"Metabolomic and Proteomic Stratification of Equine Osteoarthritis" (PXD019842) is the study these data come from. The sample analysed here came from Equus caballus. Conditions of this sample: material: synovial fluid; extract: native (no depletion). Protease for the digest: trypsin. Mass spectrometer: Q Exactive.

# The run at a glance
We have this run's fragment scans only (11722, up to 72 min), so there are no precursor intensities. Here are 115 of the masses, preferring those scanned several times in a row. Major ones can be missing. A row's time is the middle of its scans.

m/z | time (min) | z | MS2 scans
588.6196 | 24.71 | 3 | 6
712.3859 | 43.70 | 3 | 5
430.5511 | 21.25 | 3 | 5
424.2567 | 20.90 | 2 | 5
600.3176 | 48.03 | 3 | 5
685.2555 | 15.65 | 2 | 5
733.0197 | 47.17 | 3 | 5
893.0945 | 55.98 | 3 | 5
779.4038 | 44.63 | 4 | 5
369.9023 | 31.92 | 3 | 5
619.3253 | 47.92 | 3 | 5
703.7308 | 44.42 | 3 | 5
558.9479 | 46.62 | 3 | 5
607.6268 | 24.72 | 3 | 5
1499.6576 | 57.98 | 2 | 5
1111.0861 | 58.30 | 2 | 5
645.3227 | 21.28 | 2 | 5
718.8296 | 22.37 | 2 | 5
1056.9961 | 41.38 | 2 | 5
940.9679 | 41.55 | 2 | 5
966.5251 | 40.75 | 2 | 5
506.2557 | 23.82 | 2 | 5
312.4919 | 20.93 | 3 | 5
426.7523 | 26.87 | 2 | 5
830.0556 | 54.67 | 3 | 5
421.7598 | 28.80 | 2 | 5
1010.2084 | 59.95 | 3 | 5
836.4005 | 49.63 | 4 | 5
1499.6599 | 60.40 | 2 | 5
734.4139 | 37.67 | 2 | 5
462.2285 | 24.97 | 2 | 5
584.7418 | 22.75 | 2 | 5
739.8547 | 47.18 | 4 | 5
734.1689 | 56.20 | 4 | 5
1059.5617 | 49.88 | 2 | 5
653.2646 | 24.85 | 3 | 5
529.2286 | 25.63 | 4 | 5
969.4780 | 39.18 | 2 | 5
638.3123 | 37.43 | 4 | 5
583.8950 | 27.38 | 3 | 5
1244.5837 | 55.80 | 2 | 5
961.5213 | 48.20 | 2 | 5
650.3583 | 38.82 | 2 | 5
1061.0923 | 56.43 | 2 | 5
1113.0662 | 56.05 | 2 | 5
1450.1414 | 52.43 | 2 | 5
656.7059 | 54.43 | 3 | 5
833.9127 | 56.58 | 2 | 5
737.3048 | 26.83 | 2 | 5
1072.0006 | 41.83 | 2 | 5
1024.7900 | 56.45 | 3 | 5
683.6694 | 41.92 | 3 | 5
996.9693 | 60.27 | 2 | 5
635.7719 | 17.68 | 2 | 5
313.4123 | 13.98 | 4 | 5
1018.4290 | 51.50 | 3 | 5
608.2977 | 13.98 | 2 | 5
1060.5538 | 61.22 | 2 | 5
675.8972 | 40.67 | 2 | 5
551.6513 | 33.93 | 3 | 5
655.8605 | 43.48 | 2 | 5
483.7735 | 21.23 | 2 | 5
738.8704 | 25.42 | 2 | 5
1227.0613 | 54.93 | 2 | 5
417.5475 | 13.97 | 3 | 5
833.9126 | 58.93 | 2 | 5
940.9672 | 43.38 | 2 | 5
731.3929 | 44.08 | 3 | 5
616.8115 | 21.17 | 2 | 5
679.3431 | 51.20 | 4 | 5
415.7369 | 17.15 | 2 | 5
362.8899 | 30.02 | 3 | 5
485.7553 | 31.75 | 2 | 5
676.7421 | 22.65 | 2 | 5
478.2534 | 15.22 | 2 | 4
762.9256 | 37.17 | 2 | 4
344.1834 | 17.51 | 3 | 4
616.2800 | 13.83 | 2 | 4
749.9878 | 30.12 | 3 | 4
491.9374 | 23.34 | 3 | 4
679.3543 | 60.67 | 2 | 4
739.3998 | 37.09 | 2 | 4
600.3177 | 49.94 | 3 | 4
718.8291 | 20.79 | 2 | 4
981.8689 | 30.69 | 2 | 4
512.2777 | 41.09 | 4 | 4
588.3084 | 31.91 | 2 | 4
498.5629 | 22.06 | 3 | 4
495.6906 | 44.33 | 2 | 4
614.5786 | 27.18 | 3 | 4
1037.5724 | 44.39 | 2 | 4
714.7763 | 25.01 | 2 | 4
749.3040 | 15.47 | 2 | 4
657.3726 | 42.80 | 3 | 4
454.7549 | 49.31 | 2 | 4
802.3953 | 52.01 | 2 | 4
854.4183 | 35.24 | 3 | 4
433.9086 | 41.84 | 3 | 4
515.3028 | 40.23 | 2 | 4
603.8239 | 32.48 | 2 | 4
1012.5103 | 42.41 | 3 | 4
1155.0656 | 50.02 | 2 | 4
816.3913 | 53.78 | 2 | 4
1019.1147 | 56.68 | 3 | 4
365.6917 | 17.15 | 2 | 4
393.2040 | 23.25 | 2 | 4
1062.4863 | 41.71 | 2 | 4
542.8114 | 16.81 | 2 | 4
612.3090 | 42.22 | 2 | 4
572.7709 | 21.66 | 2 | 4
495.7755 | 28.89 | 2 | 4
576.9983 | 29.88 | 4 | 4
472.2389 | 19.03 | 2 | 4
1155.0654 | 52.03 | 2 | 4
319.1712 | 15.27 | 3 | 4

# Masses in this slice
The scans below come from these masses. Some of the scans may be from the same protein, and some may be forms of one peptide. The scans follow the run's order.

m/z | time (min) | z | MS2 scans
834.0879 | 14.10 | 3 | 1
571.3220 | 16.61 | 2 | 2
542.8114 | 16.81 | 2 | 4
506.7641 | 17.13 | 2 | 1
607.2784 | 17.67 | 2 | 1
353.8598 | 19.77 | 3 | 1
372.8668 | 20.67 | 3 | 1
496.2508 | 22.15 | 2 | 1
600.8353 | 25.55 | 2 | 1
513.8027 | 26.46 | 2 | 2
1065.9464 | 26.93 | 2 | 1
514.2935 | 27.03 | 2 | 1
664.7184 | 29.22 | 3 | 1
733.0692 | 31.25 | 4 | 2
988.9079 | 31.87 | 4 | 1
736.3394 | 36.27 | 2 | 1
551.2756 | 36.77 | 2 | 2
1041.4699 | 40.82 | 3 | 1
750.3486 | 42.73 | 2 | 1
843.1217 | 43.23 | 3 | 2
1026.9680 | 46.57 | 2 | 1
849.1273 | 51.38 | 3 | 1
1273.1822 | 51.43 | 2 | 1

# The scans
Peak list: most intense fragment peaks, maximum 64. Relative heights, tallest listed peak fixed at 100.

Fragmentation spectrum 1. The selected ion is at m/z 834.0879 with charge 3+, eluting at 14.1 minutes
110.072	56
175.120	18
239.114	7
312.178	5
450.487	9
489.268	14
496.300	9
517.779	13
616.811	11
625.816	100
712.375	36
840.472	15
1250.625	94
Leading candidate: not identified

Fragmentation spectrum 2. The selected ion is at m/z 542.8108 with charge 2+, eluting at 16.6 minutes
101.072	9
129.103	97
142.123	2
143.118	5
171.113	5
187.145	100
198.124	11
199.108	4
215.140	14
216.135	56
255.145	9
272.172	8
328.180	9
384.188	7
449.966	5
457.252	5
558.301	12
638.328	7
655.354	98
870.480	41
Leading candidate: TISKPTGQPR
Reliability: confident
Source protein: Immunoglobulin heavy constant mu (IGHM, A0A5F5PLA4)
Peak labels: y2 at 272.172, y4 at 457.252, y5 at 558.301, y6 at 655.354, y6 2+ at 328.180, y8 at 870.480, b2 at 215.140, y2-NH3 at 255.145, y6-NH3 at 638.328, a2 at 187.145, internal PT-CO at 171.113, internal SK-H2O at 198.124, internal PT at 199.108, internal SK at 216.135, internal PTGQ at 384.188, immonium Q at 101.072

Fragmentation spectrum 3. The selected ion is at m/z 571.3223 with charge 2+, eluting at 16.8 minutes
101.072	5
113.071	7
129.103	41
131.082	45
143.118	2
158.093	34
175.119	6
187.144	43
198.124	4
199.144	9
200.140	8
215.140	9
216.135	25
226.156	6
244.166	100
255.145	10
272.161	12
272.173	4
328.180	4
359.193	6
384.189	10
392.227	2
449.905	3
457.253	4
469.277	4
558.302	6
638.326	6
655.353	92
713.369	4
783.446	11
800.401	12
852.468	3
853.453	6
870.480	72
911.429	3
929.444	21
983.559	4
Against scan 2, this peptide measures about 57.02 Da heavier. Shared peaks include scan 2's y2, y4, y5, y6 and y6 2+. Shifted by that mass: that scan's b2 to 272.161.
Leading candidate: [Carbamidomethyl]-TISKPTGQPR
Reliability: probable
Source protein: Immunoglobulin heavy constant mu (IGHM, A0A5F5PLA4)
Peak labels: y1 at 175.119, y2 at 272.173, y4 at 457.253, y5 at 558.302, y6 at 655.353, y6 2+ at 328.180, y7 at 783.446, y7 2+ at 392.227, y9 at 983.559, b2 at 272.161, b3 at 359.193, y1-NH3 at 158.093, y2-NH3 at 255.145, y6-NH3 at 638.326, b4-H2O at 469.277, a1 at 131.082, a2 at 244.166, internal SK-H2O at 198.124, internal SK at 216.135, internal KP at 226.156, internal PTGQ at 384.189, immonium Q at 101.072

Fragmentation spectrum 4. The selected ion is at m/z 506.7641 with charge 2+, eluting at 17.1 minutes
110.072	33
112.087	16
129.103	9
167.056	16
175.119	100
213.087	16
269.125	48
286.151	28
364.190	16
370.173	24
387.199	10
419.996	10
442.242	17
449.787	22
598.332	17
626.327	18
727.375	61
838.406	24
Leading candidate: RETPAPE[Carbamidomethyl]R
Reliability: unlikely
Source protein: DNA-directed RNA polymerase I subunit RPA12 (POLR1H, A0A9L0SE22), if the peptide is right
Peak labels: y1 at 175.119, y5 at 626.327, y6 at 727.375, y6 2+ at 364.190, b2 at 286.151, b3 at 387.199, b7 at 838.406, b2-NH3 at 269.125, b3-NH3 at 370.173, immonium R-NH3 at 112.087

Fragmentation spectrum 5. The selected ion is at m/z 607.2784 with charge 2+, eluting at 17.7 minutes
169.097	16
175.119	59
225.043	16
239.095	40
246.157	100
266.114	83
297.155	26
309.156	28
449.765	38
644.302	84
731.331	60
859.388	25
Leading candidate: EGPAQSPGEDAR
Reliability: probable
Source protein: Procollagen C-endopeptidase enhancer (PCOLCE, F6WZ69)
Peak labels: y1 at 175.119, y2 at 246.157, y6 at 644.302, y7 at 731.331, y8 at 859.388, b3-H2O at 266.114, internal PA at 169.097, internal PAQ at 297.155

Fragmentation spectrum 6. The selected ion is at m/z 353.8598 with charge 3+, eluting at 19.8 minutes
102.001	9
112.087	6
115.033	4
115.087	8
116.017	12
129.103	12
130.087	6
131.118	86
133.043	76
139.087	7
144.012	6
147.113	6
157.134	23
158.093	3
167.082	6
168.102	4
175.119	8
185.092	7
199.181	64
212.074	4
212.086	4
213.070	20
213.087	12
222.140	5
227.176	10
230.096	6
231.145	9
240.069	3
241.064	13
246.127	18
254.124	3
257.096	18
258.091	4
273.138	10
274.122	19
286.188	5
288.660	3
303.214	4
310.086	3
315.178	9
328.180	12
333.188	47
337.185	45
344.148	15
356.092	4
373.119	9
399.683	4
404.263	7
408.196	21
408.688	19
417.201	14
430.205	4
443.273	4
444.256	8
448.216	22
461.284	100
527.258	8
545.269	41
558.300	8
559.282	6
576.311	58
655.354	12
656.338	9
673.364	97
Leading candidate: LLC[Carbamidomethyl]PDGTRK
Reliability: confident
Source protein: Serotransferrin (TF, P27425)
Peak labels: y1 at 147.113, y2 at 303.214, y3 at 404.263, y4 at 461.284, y4 2+ at 231.145, y5 at 576.311, y5 2+ at 288.660, y6 at 673.364, y6 2+ at 337.185, y7 2+ at 417.201, b2 at 227.176, y1-H2O at 129.103, y1-NH3 at 130.087, y2-NH3 at 286.188, y4-H2O at 443.273, y4-NH3 at 444.256, y4-H2O 2+ at 222.140, y5-H2O at 558.300, y5-NH3 at 559.282, y6-H2O at 655.354, y6-NH3 at 656.338, y6-H2O 2+ at 328.180, y7-H2O 2+ at 408.196, y7-NH3 2+ at 408.688, a2 at 199.181, internal PD-CO at 185.092, internal PD at 213.087, internal C[Carbamidomethyl]P-CO at 230.096, internal LC[Carbamidomethyl]-CO at 246.127, internal C[Carbamidomethyl]P at 258.091, internal LC[Carbamidomethyl] at 274.122, internal GTR at 315.178, internal C[Carbamidomethyl]PD at 373.119, internal DGTR at 430.205, internal PDGTR at 527.258, immonium R-NH3 at 112.087, immonium C(cam) at 133.043

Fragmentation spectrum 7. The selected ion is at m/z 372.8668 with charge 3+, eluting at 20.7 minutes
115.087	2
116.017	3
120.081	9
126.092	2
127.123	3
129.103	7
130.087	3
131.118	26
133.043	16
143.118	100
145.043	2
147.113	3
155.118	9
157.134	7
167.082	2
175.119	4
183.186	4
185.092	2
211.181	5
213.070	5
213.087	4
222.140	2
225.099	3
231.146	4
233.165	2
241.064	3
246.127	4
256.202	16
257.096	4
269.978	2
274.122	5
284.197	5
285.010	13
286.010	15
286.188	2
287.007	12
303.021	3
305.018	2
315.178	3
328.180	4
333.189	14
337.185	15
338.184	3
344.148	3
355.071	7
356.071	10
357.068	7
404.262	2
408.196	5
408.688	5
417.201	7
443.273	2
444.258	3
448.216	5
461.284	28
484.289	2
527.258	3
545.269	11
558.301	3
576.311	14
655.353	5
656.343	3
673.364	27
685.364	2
Relative to scan 6, the neutral mass is about 57.02 Da heavier. The peaks in common include scan 6's y1, y3, y4, y4 2+, y5, y6, y6 2+ and y7 2+. Shifted by that mass: scan 6's b2 to 284.197.
Leading candidate: [Carbamidomethyl]-LLC[Carbamidomethyl]PDGTRK
Reliability: likely
Source protein: Serotransferrin (TF, P27425), if the peptide is right
Peak labels: y1 at 147.113, y3 at 404.262, y4 at 461.284, y4 2+ at 231.146, y5 at 576.311, y6 at 673.364, y6 2+ at 337.185, y7 2+ at 417.201, b2 at 284.197, y1-H2O at 129.103, y1-NH3 at 130.087, y2-NH3 at 286.188, y4-H2O at 443.273, y4-NH3 at 444.258, y4-H2O 2+ at 222.140, y5-H2O at 558.301, y6-H2O at 655.353, y6-NH3 at 656.343, y6-H2O 2+ at 328.180, y7-H2O 2+ at 408.196, y7-NH3 2+ at 408.688, a1 at 143.118, a2 at 256.202, internal PD-CO at 185.092, internal PD at 213.087, internal LC[Carbamidomethyl]-CO at 246.127, internal LC[Carbamidomethyl] at 274.122, internal GTR at 315.178, internal PDGTR at 527.258, immonium C(cam) at 133.043

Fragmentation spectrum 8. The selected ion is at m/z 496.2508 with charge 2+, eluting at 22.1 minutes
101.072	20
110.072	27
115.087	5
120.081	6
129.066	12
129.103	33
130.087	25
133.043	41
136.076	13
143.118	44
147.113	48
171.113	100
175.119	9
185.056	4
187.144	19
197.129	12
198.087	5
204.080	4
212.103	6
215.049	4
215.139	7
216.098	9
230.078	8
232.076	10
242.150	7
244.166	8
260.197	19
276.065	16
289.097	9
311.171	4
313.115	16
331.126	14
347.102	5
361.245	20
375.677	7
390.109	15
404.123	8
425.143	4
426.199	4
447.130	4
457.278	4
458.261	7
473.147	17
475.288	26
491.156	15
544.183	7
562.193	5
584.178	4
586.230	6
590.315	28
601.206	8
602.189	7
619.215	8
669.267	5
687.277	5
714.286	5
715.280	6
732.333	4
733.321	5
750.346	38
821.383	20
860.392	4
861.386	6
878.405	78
Leading candidate: LGAC[Carbamidomethyl]DNTLK
Reliability: confident
Source protein: Antithrombin-III (SERPINC1, A0A9L0S3J2)
Peak labels: y1 at 147.113, y2 at 260.197, y3 at 361.245, y4 at 475.288, y5 at 590.315, y6 at 750.346, y6 2+ at 375.677, y7 at 821.383, y8 at 878.405, b2 at 171.113, b3 at 242.150, y1-H2O at 129.103, y1-NH3 at 130.087, y4-H2O at 457.278, y4-NH3 at 458.261, y6-H2O at 732.333, y6-NH3 at 733.321, y8-H2O at 860.392, y8-NH3 at 861.386, b7-H2O at 714.286, b7-NH3 at 715.280, a2 at 143.118, internal GA-CO at 101.072, internal GA at 129.066, internal TL-CO at 187.144, internal TL-H2O at 197.129, internal NT-H2O at 198.087, internal AC[Carbamidomethyl]-CO at 204.080, internal TL at 215.139, internal NT at 216.098, internal DN at 230.078, internal AC[Carbamidomethyl] at 232.076, internal C[Carbamidomethyl]D at 276.065, internal GAC[Carbamidomethyl] at 289.097, internal DNT-H2O at 313.115, internal DNT at 331.126, internal AC[Carbamidomethyl]D at 347.102, internal C[Carbamidomethyl]DN at 390.109, internal GAC[Carbamidomethyl]D at 404.123, internal C[Carbamidomethyl]DNT at 491.156, immonium C(cam) at 133.043

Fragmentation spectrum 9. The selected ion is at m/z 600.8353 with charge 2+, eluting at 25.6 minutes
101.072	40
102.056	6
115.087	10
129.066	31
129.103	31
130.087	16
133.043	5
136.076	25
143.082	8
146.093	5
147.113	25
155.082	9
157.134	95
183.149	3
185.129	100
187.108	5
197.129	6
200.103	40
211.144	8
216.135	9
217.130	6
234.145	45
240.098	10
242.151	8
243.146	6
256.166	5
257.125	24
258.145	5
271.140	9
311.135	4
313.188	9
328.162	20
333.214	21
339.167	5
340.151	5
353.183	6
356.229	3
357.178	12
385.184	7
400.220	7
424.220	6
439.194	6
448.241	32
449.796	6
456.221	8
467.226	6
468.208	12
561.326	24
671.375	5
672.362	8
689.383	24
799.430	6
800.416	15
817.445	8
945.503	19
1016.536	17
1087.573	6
Leading candidate: LAAGAQQIDVSK
Reliability: confident
Source protein: Plasminogen (PLG, A0A9L0SQ87)
Peak labels: y1 at 147.113, y2 at 234.145, y3 at 333.214, y4 at 448.241, y5 at 561.326, y6 at 689.383, y7 at 817.445, y9 at 945.503, y10 at 1016.536, y11 at 1087.573, b2 at 185.129, b3 at 256.166, b4 at 313.188, y1-H2O at 129.103, y1-NH3 at 130.087, y2-H2O at 216.135, y6-H2O at 671.375, y6-NH3 at 672.362, y7-H2O at 799.430, y7-NH3 at 800.416, y7-H2O 2+ at 400.220, a2 at 157.134, internal AA-CO at 115.087, internal AG at 129.066, internal AA at 143.082, internal VS at 187.108, internal AQ at 200.103, internal QI at 242.151, internal QQ at 257.125, internal AAGA at 271.140, internal AQQ at 328.162, internal QID at 357.178, internal GAQQ at 385.184, immonium Q at 101.072

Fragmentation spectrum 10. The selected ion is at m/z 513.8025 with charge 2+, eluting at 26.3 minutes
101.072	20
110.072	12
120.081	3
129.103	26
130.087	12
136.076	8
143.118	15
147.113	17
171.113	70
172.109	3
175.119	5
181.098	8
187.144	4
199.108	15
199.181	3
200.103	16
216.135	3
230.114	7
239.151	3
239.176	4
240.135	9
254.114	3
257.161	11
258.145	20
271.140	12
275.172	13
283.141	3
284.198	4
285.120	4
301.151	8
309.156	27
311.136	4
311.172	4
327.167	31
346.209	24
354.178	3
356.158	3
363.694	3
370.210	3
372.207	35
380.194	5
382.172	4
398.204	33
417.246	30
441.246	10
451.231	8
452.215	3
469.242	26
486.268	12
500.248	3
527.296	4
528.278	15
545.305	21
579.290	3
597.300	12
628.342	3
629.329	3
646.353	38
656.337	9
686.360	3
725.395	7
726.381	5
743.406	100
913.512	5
Leading candidate: IGIPTQAAQK
Reliability: confident
Source protein: Carboxylic ester hydrolase (LOC100050685, A0A9L0SFT5)
Peak labels: y1 at 147.113, y2 at 275.172, y3 at 346.209, y4 at 417.246, y5 at 545.305, y6 at 646.353, y7 at 743.406, y7 2+ at 372.207, y9 at 913.512, b2 at 171.113, b3 at 284.198, y1-H2O at 129.103, y1-NH3 at 130.087, y2-H2O at 257.161, y2-NH3 at 258.145, y5-NH3 at 528.278, y6-H2O at 628.342, y6-NH3 at 629.329, y7-H2O at 725.395, y7-NH3 at 726.381, y7-NH3 2+ at 363.694, a2 at 143.118, internal QA-CO at 172.109, internal PT-H2O at 181.098, internal PT at 199.108, internal QA at 200.103, internal TQ at 230.114, internal QAA at 271.140, internal TQA-H2O at 283.141, internal TQA at 301.151, internal PTQ-H2O at 309.156, internal PTQ at 327.167, internal PTQA at 398.204, internal PTQAA at 469.242, internal PTQAAQ at 597.300, immonium Q at 101.072

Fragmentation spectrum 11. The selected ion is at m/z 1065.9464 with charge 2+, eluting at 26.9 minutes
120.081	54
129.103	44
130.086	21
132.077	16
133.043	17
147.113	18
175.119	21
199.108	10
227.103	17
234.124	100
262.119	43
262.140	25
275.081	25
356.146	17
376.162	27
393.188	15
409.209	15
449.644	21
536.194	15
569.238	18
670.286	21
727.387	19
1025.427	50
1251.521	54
Leading candidate: [Carbamidomethyl]-GFNC[Carbamidomethyl]ESKPEPEETC[Carbamidomethyl]FDK
Reliability: likely
Source protein: Fibronectin (FN1, Q28377), if the peptide is right
Peak labels: y1 at 147.113, y2 at 262.140, y3 at 409.209, y4 at 569.238, y5 at 670.286, y8 at 1025.427, y10 at 1251.521, b2 at 262.119, b3 at 376.162, b4 at 536.194, y1-H2O at 129.103, y1-NH3 at 130.086, a2 at 234.124, internal PE-CO at 199.108, internal PE at 227.103, internal NC[Carbamidomethyl] at 275.081, internal EPE at 356.146, immonium F at 120.081, immonium C(cam) at 133.043

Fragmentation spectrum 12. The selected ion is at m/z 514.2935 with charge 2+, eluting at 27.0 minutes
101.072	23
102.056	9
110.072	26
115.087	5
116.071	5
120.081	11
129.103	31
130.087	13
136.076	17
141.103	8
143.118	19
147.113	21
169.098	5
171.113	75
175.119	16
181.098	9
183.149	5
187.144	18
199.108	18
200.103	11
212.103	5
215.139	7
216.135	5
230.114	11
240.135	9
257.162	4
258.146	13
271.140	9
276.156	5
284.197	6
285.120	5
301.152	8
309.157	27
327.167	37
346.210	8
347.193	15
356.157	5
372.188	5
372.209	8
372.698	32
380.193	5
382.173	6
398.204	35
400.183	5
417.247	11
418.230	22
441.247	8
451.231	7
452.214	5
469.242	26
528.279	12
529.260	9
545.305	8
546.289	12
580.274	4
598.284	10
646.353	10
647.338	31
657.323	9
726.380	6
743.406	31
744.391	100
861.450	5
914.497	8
Against scan 10, the neutral mass is about 0.98 Da heavier. Shared peaks include scan 10's b2, b3 and y1. Moved by the same mass: that scan's y2 to 276.156, y3 to 347.193, y4 to 418.230, y5 to 546.289, y6 to 647.338.
Leading candidate: IGIPTQAAQ[Deamidated]K
Reliability: probable
Alternative assignments: IGIPTQ[Deamidated]AAQK (unlikely)
Same sequence; the site is what is uncertain.
Source protein: Carboxylic ester hydrolase (LOC100050685, A0A9L0SFT5)
Peak labels (top candidate): y1 at 147.113, y2 at 276.156, y3 at 347.193, y4 at 418.230, y5 at 546.289, y6 at 647.338, y7 at 744.391, y7 2+ at 372.698, y9 at 914.497, b2 at 171.113, b3 at 284.197, y1-H2O at 129.103, y1-NH3 at 130.087, y2-H2O at 258.146, y5-NH3 at 529.260, y7-H2O at 726.380, a2 at 143.118, internal QAA at 271.140, internal TQA at 301.152, internal PTQ-H2O at 309.157, internal PTQ at 327.167, internal TQAA at 372.188, internal PTQA at 398.204, internal QAAQ[Deamidated] at 400.183, internal PTQAA at 469.242, internal PTQAAQ[Deamidated] at 598.284, immonium Q at 101.072

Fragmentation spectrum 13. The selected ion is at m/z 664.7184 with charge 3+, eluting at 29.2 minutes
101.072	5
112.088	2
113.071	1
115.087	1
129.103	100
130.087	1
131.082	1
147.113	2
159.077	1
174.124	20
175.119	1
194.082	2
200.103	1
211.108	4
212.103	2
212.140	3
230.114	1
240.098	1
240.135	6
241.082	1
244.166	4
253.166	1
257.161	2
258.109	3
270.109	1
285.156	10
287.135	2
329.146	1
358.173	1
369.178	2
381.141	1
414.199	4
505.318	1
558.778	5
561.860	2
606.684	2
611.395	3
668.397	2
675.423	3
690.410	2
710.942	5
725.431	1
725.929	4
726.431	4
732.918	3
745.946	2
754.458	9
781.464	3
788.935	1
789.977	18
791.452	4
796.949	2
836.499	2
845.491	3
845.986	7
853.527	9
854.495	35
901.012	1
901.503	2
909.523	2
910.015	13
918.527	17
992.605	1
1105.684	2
Leading candidate: [Carbamidomethyl]-VQEASAQVLRPGVSLRPK
Reliability: probable
Source protein: Alpha-1-B glycoprotein (A1BG, F6VJR6)
Peak labels: y1 at 147.113, y2 at 244.166, y8 at 853.527, y9 2+ at 505.318, y10 2+ at 561.860, y11 2+ at 611.395, y12 2+ at 675.423, y13 2+ at 710.942, y14 2+ at 754.458, y15 2+ at 789.977, y16 2+ at 854.495, y17 2+ at 918.527, b2 at 285.156, b3 at 414.199, b15 2+ at 796.949, y1-NH3 at 130.087, y8-NH3 at 836.499, y9-NH3 at 992.605, y10-NH3 at 1105.684, y14-NH3 2+ at 745.946, y15-NH3 2+ at 781.464, y16-H2O 2+ at 845.491, y16-NH3 2+ at 845.986, y17-H2O 2+ at 909.523, y17-NH3 2+ at 910.015, a1 at 129.103, a2 at 257.161, internal AS-CO at 131.082, internal AS at 159.077, internal AQ at 200.103, internal ASA-H2O at 212.103, internal ASA at 230.114, internal QE-H2O at 240.098, internal QE at 258.109, internal SAQ at 287.135, internal QEA at 329.146, internal ASAQ at 358.173, immonium Q at 101.072, immonium R-NH3 at 112.088

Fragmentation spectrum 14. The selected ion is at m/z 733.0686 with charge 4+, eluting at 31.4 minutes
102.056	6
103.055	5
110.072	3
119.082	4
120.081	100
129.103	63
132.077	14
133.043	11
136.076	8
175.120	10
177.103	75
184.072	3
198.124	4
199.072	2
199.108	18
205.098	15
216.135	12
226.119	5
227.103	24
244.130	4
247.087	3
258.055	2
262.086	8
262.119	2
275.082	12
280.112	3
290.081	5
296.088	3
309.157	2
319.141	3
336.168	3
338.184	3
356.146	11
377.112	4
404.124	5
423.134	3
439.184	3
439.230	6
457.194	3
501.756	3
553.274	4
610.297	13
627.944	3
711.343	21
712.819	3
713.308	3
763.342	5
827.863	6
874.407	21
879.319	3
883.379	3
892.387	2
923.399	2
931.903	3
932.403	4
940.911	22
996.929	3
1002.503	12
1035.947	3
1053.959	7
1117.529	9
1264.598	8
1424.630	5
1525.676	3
Leading candidate: GFNC[Carbamidomethyl]ESKPEPEETC[Carbamidomethyl]FDKYTGNTYR
Reliability: confident
Source protein: Fibronectin (FN1, Q28377)
Peak labels: y1 at 175.120, y2 at 338.184, y3 at 439.230, y4 at 553.274, y5 at 610.297, y6 at 711.343, y7 at 874.407, y8 at 1002.503, y8 2+ at 501.756, y9 at 1117.529, y10 at 1264.598, y11 at 1424.630, y11 2+ at 712.819, y12 at 1525.676, y12 2+ at 763.342, y13 2+ at 827.863, y14 2+ at 892.387, y15 2+ at 940.911, y17 2+ at 1053.959, b2 at 205.098, b3 at 319.141, y14-H2O 2+ at 883.379, y15-H2O 2+ at 931.903, y15-NH3 2+ at 932.403, y16-NH3 2+ at 996.929, a2 at 177.103, internal SK-H2O at 198.124, internal PE-CO at 199.108, internal SK at 216.135, internal PE at 227.103, internal DK at 244.130, internal NC[Carbamidomethyl]-CO at 247.087, internal TC[Carbamidomethyl] at 262.086, internal FN at 262.119, internal NC[Carbamidomethyl] at 275.082, internal C[Carbamidomethyl]E at 290.081, internal EPE at 356.146, internal C[Carbamidomethyl]ES at 377.112, internal NC[Carbamidomethyl]E at 404.124, internal C[Carbamidomethyl]FD at 423.134, internal PEET at 457.194, immonium E at 102.056, immonium F at 120.081, immonium C(cam) at 133.043, immonium Y at 136.076

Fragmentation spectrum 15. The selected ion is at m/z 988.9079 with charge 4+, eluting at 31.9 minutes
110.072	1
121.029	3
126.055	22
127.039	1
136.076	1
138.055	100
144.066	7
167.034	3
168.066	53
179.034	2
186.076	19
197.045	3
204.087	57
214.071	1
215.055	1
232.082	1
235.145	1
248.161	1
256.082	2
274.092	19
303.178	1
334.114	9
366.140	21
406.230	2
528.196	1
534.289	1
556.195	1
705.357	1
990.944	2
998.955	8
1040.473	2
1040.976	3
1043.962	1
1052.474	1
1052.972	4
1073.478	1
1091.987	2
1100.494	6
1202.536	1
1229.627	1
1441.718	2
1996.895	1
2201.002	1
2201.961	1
Leading candidate: NGSHC[Carbamidomethyl]PDKFC[Carbamidomethyl]LFQSATK carrying about 1956 Da of N-glycan of unsettled composition
Reliability: probable
Source protein: Serotransferrin (TF, P27425)
Peak labels: y2 at 248.161, y4 at 406.230, y5 at 534.289, y10 at 1229.627, y12 at 1441.718, b5 at 556.195, ox HexNAc fragment at 138.055, ox HexNAc fragment at 144.066, ox HexNAc-2H2O at 168.066, ox HexNAc-H2O at 186.076, ox HexNAc at 204.087, ox HexHexNAc at 366.140, ox Hex2HexNAc at 528.196, Y0 2+ at 998.955, Y1 2+ at 1100.494, Y0 at 1996.895, immonium H at 110.072

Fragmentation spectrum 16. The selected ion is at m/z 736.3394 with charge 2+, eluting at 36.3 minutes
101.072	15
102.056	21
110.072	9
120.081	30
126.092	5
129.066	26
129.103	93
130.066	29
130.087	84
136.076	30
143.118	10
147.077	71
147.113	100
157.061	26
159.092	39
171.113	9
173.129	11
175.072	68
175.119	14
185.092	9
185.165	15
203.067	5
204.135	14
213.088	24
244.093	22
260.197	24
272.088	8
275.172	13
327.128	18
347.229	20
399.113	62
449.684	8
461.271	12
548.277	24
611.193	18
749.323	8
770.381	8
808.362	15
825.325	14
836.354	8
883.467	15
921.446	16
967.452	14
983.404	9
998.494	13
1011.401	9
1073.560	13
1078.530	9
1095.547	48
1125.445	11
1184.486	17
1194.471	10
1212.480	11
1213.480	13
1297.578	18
Leading candidate: unassigned

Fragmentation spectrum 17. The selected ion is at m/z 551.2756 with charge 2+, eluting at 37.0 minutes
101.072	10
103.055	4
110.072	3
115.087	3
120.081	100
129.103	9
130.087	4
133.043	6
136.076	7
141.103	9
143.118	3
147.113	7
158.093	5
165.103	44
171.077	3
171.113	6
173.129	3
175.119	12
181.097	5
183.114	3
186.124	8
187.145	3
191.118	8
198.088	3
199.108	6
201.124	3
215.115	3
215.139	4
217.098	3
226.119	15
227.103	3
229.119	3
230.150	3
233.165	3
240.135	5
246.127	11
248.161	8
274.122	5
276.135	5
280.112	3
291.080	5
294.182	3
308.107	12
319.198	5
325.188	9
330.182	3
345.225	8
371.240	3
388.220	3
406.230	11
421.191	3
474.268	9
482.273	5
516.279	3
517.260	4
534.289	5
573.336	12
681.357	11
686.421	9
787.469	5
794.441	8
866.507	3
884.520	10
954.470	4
Leading candidate: FC[Carbamidomethyl]LFQSATK
Reliability: confident
Source protein: Serotransferrin (TF, P27425)
Peak labels: y1 at 147.113, y2 at 248.161, y3 at 319.198, y4 at 406.230, y5 at 534.289, y6 at 681.357, y7 at 794.441, y8 at 954.470, b2 at 308.107, b3 at 421.191, y1-H2O at 129.103, y1-NH3 at 130.087, y2-H2O at 230.150, y4-H2O at 388.220, y5-H2O at 516.279, y5-NH3 at 517.260, a2 at 280.112, immonium Q at 101.072, immonium F at 120.081, immonium C(cam) at 133.043

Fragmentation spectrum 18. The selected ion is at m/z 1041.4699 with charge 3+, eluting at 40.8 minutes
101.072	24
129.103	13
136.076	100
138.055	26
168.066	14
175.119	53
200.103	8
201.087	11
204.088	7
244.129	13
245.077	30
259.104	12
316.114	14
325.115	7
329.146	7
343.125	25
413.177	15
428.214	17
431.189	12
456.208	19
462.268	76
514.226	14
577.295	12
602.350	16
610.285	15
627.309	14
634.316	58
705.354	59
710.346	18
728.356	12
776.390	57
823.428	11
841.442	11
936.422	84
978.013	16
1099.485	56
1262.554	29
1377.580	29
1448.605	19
Leading candidate: SGNTATLTISGVQAEDEADYYC[Carbamidomethyl]AAGDSSLR
Reliability: probable
Source protein: a variant or close relative of Immmunoglobulin lambda light chain variable region (IGL, A0A0A1E406)
Peak labels: y1 at 175.119, y4 at 462.268, y5 at 577.295, y6 at 634.316, y7 at 705.354, y8 at 776.390, y9 at 936.422, y10 at 1099.485, y11 at 1262.554, y12 at 1377.580, y13 at 1448.605, b3 at 259.104, b5 at 431.189, b4-NH3 at 343.125, b5-H2O at 413.177, b6-H2O at 514.226, b7-H2O at 627.309, b8-H2O at 728.356, b9-H2O at 841.442, internal QA at 200.103, internal AE at 201.087, internal SGV at 244.129, internal ED at 245.077, internal AED at 316.114, internal QAE at 329.146, internal VQAE at 428.214, immonium Q at 101.072, immonium Y at 136.076

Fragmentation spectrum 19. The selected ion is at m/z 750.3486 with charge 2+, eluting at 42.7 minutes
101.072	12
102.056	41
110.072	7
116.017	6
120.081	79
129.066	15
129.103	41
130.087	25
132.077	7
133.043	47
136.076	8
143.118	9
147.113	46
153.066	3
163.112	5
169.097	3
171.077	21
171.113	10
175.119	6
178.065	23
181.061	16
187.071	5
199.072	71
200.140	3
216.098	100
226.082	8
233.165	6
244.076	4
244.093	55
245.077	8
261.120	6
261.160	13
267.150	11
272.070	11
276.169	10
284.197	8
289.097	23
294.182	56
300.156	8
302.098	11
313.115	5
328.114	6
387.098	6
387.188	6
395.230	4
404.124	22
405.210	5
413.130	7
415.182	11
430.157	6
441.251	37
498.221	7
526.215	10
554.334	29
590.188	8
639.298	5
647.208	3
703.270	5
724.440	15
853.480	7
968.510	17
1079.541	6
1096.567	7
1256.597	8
Leading candidate: [Carbamidomethyl]-GEC[Carbamidomethyl]QDEGILFFK
Reliability: possible
Alternative assignments: GE[Carbamidomethyl]C[Carbamidomethyl]QDEGILFFK (unlikely)
Same sequence; the site is what is uncertain.
Source protein: Hemopexin (HPX, F6X1I8), if the peptide is right
Peak labels (top candidate): y1 at 147.113, y2 at 294.182, y3 at 441.251, y4 at 554.334, y6 at 724.440, y7 at 853.480, y8 at 968.510, y9 at 1096.567, y10 at 1256.597, b2 at 244.093, b3 at 404.124, b5 at 647.208, y1-H2O at 129.103, y1-NH3 at 130.087, y2-H2O at 276.169, y9-NH3 at 1079.541, b2-H2O at 226.082, a2 at 216.098, internal GI-CO at 143.118, internal GI at 171.113, internal EG at 187.071, internal LF-CO at 233.165, internal DE at 245.077, internal LF at 261.160, internal GIL at 284.197, internal C[Carbamidomethyl]Q at 289.097, internal EGI at 300.156, internal DEG at 302.098, internal DEGI at 415.182, internal QDEG at 430.157, immonium Q at 101.072, immonium E at 102.056, immonium F at 120.081, immonium C(cam) at 133.043

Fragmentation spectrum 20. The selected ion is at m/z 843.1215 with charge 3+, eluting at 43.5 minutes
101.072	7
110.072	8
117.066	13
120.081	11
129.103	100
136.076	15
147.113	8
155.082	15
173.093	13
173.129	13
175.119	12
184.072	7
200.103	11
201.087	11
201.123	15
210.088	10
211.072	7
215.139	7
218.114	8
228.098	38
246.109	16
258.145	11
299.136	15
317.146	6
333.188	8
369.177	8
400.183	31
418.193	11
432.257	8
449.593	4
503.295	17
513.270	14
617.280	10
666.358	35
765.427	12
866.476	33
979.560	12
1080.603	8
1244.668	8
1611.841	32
Leading candidate: [Carbamidomethyl]-STATISGLKPGVDYTITVYAVTGR
Reliability: likely
Source protein: Fibronectin (FN1, Q28377), if the peptide is right
Peak labels: y1 at 175.119, y3 at 333.188, y4 at 432.257, y5 at 503.295, y6 at 666.358, y7 at 765.427, y8 at 866.476, y9 at 979.560, y10 at 1080.603, y15 at 1611.841, b2 at 246.109, b3 at 317.146, b4 at 418.193, b2-H2O at 228.098, b3-H2O at 299.136, b4-H2O at 400.183, b5-H2O at 513.270, a1 at 117.066, a2 at 218.114, internal PG at 155.082, internal TA at 173.093, internal IS-CO at 173.129, internal IS at 201.123, internal TI at 215.139, internal ISG at 258.145, internal PGVD at 369.177, immonium Y at 136.076

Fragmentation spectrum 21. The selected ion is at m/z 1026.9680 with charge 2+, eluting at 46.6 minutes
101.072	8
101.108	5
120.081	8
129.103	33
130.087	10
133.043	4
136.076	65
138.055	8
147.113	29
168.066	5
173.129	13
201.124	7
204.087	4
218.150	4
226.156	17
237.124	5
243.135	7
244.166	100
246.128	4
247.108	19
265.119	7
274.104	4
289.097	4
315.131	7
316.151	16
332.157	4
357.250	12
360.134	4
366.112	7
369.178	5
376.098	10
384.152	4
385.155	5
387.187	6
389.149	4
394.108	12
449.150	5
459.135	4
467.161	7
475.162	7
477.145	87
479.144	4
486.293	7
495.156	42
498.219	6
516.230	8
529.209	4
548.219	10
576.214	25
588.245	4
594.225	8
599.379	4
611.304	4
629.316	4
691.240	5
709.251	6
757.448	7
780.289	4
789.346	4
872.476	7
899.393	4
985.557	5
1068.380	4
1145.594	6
Leading candidate: C[Pyro-carbamidomethyl]SYTVDAQC[Carbamidomethyl]IDGTIEIPK
Reliability: likely
Source protein: Beta-2-glycoprotein 1 (APOH, F6Z041), if the peptide is right
Peak labels: y1 at 147.113, y2 at 244.166, y3 at 357.250, y4 at 486.293, y5 at 599.379, y7 at 757.448, y8 at 872.476, y9 at 985.557, y10 at 1145.594, b3 at 394.108, b4 at 495.156, b5 at 594.225, b6 at 709.251, b7 at 780.289, b9 at 1068.380, y1-H2O at 129.103, y1-NH3 at 130.087, y2-H2O at 226.156, b3-H2O at 376.098, b4-H2O at 477.145, b5-H2O at 576.214, b6-H2O at 691.240, a3 at 366.112, a4 at 467.161, internal TV-CO at 173.129, internal TV at 201.124, internal YT-CO at 237.124, internal IE at 243.135, internal YT-H2O at 247.108, internal YT at 265.119, internal DGT at 274.104, internal QC[Carbamidomethyl] at 289.097, internal DAQ at 315.131, internal TVD at 316.151, internal AQC[Carbamidomethyl] at 360.134, internal TVDA at 387.187, internal C[Carbamidomethyl]ID at 389.149, internal DAQC[Carbamidomethyl] at 475.162, immonium Q at 101.072, immonium K at 101.108, immonium C(cam) at 133.043, immonium Y at 136.076

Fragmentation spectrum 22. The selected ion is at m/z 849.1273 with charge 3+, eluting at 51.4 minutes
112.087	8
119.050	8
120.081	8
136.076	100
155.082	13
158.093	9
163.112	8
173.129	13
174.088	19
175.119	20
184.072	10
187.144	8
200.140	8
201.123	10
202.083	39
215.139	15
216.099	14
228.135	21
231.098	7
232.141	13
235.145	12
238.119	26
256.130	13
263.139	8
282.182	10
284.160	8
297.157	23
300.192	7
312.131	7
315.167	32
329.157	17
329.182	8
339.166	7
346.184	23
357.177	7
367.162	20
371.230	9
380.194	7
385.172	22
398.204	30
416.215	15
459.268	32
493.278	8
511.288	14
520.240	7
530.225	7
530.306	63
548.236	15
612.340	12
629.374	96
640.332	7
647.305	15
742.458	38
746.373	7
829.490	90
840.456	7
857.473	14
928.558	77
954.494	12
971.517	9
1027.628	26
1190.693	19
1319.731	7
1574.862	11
Leading candidate: NSITLTNLNPGTEYVVSIVALNGR
Reliability: confident
Source protein: Fibronectin (FN1, Q28377)
Peak labels: y1 at 175.119, y2 at 232.141, y3 at 346.184, y4 at 459.268, y5 at 530.306, y6 at 629.374, y7 at 742.458, y8 at 829.490, y9 at 928.558, y10 at 1027.628, y11 at 1190.693, y12 at 1319.731, y15 at 1574.862, b2 at 202.083, b3 at 315.167, b4 at 416.215, b8 at 857.473, b9 at 971.517, y1-NH3 at 158.093, y3-NH3 at 329.157, b2-H2O at 184.072, b3-H2O at 297.157, b4-H2O at 398.204, b5-H2O at 511.288, b6-H2O at 612.340, b8-NH3 at 840.456, b9-NH3 at 954.494, a2 at 174.088, internal PG at 155.082, internal SI-CO at 173.129, internal IT-CO at 187.144, internal NL-CO at 200.140, internal SI at 201.123, internal IT at 215.139, internal TN at 216.099, internal NL at 228.135, internal TE at 231.098, internal YV-CO at 235.145, internal PGT-H2O at 238.119, internal PGT at 256.130, internal YV at 263.139, internal VSI-H2O at 282.182, internal VSI at 300.192, internal LTN at 329.182, internal SIVA at 371.230, internal PGTE at 385.172, internal PGTEY at 548.236, internal PGTEYV at 647.305, immonium R-NH3 at 112.087, immonium Y at 136.076

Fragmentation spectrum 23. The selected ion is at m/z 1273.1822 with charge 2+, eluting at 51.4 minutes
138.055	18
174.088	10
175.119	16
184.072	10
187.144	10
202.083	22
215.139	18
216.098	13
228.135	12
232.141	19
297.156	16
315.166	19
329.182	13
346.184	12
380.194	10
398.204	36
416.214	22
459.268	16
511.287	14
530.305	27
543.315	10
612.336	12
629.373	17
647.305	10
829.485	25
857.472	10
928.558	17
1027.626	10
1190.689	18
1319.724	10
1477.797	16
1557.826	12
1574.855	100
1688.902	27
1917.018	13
Same neutral mass as scan 22, at another charge and at about the same time. Shared peaks include scan 22's y5, y6, y8, y9, y10, y11, y12 and y15.
Leading candidate: NSITLTNLNPGTEYVVSIVALNGR
Reliability: probable
Source protein: Fibronectin (FN1, Q28377)
Peak labels: y1 at 175.119, y2 at 232.141, y3 at 346.184, y4 at 459.268, y5 at 530.305, y6 at 629.373, y8 at 829.485, y9 at 928.558, y10 at 1027.626, y11 at 1190.689, y12 at 1319.724, y14 at 1477.797, y15 at 1574.855, y16 at 1688.902, b2 at 202.083, b3 at 315.166, b4 at 416.214, b8 at 857.472, y15-NH3 at 1557.826, b2-H2O at 184.072, b3-H2O at 297.156, b4-H2O at 398.204, b5-H2O at 511.287, b6-H2O at 612.336, a2 at 174.088, internal IT-CO at 187.144, internal IT at 215.139, internal TN at 216.098, internal NL at 228.135, internal LTN at 329.182, internal PGTEYV at 647.305

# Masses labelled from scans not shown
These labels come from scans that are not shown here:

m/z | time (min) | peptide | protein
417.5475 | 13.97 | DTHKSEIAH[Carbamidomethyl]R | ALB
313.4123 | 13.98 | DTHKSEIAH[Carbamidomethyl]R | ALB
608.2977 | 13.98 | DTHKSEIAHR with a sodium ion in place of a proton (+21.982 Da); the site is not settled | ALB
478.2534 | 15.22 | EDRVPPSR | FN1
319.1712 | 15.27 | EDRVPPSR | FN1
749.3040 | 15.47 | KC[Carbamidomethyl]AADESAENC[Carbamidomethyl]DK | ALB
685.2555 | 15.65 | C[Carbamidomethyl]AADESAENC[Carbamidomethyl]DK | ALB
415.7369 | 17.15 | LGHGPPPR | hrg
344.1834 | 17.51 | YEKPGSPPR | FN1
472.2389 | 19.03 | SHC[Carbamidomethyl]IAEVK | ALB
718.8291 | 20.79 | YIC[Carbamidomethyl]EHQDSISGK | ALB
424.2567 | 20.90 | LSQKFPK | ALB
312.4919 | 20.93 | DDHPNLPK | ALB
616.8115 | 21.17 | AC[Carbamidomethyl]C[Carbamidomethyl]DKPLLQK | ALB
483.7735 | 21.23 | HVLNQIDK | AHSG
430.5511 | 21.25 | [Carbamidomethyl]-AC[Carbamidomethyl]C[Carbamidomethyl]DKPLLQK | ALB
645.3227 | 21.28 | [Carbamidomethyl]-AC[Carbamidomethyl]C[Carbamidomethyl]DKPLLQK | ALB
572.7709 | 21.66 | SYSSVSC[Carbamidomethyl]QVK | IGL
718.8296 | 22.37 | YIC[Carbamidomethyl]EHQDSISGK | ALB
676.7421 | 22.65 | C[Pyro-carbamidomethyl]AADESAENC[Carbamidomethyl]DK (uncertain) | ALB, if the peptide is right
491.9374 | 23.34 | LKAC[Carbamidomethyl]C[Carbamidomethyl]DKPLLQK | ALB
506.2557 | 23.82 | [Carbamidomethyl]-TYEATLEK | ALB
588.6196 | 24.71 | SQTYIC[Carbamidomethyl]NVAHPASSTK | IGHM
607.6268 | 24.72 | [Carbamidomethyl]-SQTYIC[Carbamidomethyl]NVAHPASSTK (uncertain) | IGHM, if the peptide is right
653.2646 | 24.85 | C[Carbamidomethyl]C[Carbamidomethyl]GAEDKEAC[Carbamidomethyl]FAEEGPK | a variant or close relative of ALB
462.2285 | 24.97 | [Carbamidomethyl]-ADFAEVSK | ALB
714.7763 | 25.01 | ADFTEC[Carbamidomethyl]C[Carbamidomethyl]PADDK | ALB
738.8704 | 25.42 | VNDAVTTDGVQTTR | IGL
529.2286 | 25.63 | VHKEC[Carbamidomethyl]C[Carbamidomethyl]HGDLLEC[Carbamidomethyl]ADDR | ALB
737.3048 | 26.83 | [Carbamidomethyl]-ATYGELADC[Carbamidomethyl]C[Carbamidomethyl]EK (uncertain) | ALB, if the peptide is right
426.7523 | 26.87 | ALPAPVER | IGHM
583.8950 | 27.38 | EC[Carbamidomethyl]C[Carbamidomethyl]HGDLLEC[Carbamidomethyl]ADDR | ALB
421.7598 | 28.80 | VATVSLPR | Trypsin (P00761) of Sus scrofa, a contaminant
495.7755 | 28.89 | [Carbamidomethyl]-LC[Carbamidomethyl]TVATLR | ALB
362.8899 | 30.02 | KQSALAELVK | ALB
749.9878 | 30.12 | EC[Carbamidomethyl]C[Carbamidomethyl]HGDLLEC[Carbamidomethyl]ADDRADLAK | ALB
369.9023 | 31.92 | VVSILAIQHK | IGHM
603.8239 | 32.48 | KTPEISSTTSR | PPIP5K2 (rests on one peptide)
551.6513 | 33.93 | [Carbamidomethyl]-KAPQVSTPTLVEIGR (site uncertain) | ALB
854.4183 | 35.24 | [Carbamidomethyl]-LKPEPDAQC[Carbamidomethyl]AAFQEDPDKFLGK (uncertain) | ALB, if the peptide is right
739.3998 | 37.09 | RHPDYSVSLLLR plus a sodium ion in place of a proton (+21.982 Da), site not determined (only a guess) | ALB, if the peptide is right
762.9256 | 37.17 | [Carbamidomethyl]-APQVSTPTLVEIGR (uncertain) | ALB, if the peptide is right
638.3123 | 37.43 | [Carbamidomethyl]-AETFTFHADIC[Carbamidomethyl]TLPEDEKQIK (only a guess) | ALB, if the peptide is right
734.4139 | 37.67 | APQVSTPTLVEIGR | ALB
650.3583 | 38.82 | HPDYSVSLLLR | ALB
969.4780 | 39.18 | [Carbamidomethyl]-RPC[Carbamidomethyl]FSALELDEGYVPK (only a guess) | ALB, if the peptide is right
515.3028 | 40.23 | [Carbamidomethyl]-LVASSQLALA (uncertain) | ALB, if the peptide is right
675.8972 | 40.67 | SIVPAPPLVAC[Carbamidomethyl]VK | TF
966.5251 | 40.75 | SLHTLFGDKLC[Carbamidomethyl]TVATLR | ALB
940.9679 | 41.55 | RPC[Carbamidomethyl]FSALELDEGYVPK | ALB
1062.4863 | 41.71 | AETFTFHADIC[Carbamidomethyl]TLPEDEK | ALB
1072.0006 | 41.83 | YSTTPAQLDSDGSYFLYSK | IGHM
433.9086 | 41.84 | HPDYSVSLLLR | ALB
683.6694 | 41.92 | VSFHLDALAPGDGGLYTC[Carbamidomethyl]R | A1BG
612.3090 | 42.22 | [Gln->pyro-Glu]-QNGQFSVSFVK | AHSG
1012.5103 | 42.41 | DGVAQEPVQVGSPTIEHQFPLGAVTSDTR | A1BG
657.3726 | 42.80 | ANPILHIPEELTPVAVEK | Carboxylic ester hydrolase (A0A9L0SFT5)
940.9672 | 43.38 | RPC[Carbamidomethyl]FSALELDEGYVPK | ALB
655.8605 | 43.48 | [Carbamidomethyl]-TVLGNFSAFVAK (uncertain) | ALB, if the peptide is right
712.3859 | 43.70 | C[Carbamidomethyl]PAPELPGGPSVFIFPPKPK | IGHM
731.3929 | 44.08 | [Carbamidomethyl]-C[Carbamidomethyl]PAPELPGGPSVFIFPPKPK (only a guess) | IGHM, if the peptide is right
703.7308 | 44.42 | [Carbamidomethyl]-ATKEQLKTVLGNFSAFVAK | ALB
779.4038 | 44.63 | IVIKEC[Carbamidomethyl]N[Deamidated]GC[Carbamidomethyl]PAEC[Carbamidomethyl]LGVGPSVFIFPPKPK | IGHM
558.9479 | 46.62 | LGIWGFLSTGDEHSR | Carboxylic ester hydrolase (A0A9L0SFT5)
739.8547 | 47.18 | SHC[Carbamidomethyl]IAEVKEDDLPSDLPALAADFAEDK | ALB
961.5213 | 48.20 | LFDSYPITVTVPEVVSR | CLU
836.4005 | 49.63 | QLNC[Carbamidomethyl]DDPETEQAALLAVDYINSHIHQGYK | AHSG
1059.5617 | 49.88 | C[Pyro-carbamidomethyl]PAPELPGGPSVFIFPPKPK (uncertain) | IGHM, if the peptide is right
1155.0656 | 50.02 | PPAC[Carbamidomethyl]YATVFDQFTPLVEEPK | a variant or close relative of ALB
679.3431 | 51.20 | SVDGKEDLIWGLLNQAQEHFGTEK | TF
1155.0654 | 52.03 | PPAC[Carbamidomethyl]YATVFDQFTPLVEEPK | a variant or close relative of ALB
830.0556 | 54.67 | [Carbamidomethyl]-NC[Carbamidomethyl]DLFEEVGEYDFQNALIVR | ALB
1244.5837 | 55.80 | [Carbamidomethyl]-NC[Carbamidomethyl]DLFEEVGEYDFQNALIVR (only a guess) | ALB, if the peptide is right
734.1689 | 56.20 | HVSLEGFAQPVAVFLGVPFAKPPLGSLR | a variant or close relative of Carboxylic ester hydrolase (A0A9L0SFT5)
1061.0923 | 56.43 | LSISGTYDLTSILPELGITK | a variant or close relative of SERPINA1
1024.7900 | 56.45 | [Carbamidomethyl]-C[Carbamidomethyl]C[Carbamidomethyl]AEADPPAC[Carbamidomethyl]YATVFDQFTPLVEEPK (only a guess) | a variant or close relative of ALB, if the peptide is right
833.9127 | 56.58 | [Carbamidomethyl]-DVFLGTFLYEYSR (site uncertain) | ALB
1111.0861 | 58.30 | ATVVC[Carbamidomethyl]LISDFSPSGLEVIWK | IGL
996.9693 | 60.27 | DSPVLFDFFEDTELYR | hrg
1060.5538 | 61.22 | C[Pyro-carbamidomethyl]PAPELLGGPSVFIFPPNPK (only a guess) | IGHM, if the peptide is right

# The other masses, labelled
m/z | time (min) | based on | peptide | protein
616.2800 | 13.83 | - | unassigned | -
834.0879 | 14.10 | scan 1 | unassigned | -
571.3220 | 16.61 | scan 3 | [Carbamidomethyl]-TISKPTGQPR | IGHM
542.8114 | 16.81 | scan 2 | TISKPTGQPR | IGHM
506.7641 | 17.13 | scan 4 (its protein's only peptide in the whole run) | RETPAPE[Carbamidomethyl]R (only a guess) | POLR1H, if the peptide is right (rests on one peptide)
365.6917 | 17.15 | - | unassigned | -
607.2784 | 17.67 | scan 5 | EGPAQSPGEDAR | PCOLCE
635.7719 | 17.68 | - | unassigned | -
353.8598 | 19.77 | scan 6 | LLC[Carbamidomethyl]PDGTRK | TF
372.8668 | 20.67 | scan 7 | [Carbamidomethyl]-LLC[Carbamidomethyl]PDGTRK (uncertain) | TF, if the peptide is right
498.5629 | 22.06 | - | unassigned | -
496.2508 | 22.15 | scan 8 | LGAC[Carbamidomethyl]DNTLK | SERPINC1
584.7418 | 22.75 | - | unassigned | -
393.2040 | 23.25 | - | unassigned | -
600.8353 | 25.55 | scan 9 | LAAGAQQIDVSK | PLG
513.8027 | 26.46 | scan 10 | IGIPTQAAQK | Carboxylic ester hydrolase (A0A9L0SFT5)
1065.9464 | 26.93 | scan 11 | [Carbamidomethyl]-GFNC[Carbamidomethyl]ESKPEPEETC[Carbamidomethyl]FDK (uncertain) | FN1, if the peptide is right
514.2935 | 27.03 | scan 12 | IGIPTQAAQ[Deamidated]K (site uncertain) | Carboxylic ester hydrolase (A0A9L0SFT5)
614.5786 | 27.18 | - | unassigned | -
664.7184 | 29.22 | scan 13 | [Carbamidomethyl]-VQEASAQVLRPGVSLRPK | A1BG
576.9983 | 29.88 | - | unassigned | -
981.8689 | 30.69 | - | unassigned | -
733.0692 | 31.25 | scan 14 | GFNC[Carbamidomethyl]ESKPEPEETC[Carbamidomethyl]FDKYTGNTYR | FN1
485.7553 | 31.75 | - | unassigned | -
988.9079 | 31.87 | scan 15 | NGSHC[Carbamidomethyl]PDKFC[Carbamidomethyl]LFQSATK carrying about 1956 Da of N-glycan of unsettled composition | TF
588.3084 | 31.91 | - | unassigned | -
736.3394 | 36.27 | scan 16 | unassigned | -
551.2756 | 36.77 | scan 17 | FC[Carbamidomethyl]LFQSATK | TF
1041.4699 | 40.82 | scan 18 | SGNTATLTISGVQAEDEADYYC[Carbamidomethyl]AAGDSSLR | a variant or close relative of IGL
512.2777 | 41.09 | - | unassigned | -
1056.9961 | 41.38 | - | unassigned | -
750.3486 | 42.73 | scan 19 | [Carbamidomethyl]-GEC[Carbamidomethyl]QDEGILFFK (only a guess) | HPX, if the peptide is right
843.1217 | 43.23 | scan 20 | [Carbamidomethyl]-STATISGLKPGVDYTITVYAVTGR (uncertain) | FN1, if the peptide is right
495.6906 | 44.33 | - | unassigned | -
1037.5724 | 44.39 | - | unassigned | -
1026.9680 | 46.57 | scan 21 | C[Pyro-carbamidomethyl]SYTVDAQC[Carbamidomethyl]IDGTIEIPK (uncertain) | APOH, if the peptide is right
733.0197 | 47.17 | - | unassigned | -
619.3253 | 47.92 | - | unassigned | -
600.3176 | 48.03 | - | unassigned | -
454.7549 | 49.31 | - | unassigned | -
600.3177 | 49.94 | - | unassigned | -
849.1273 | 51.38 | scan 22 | NSITLTNLNPGTEYVVSIVALNGR | FN1
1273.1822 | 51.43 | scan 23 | NSITLTNLNPGTEYVVSIVALNGR | FN1
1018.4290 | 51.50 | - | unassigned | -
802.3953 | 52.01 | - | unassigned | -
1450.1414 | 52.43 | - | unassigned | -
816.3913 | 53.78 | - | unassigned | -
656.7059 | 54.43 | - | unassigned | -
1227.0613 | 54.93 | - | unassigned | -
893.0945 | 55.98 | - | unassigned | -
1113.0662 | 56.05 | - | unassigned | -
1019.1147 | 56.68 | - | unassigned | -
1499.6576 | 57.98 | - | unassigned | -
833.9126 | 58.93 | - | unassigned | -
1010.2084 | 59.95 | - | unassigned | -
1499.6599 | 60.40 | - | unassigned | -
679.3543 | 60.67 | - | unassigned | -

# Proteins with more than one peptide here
- Scans 6, 15 and 17: 3 peptides of Serotransferrin (TF, P27425). These scans cover residues 588-596 and 638-654 of its 706 residues. Scan 7 may belong here too.
- Scans 14, 22 and 23: 2 peptides of Fibronectin (FN1, Q28377). These scans cover residues 84-107 and 1502-1525 of its 2477 residues. Scans 11 and 20 may belong here too.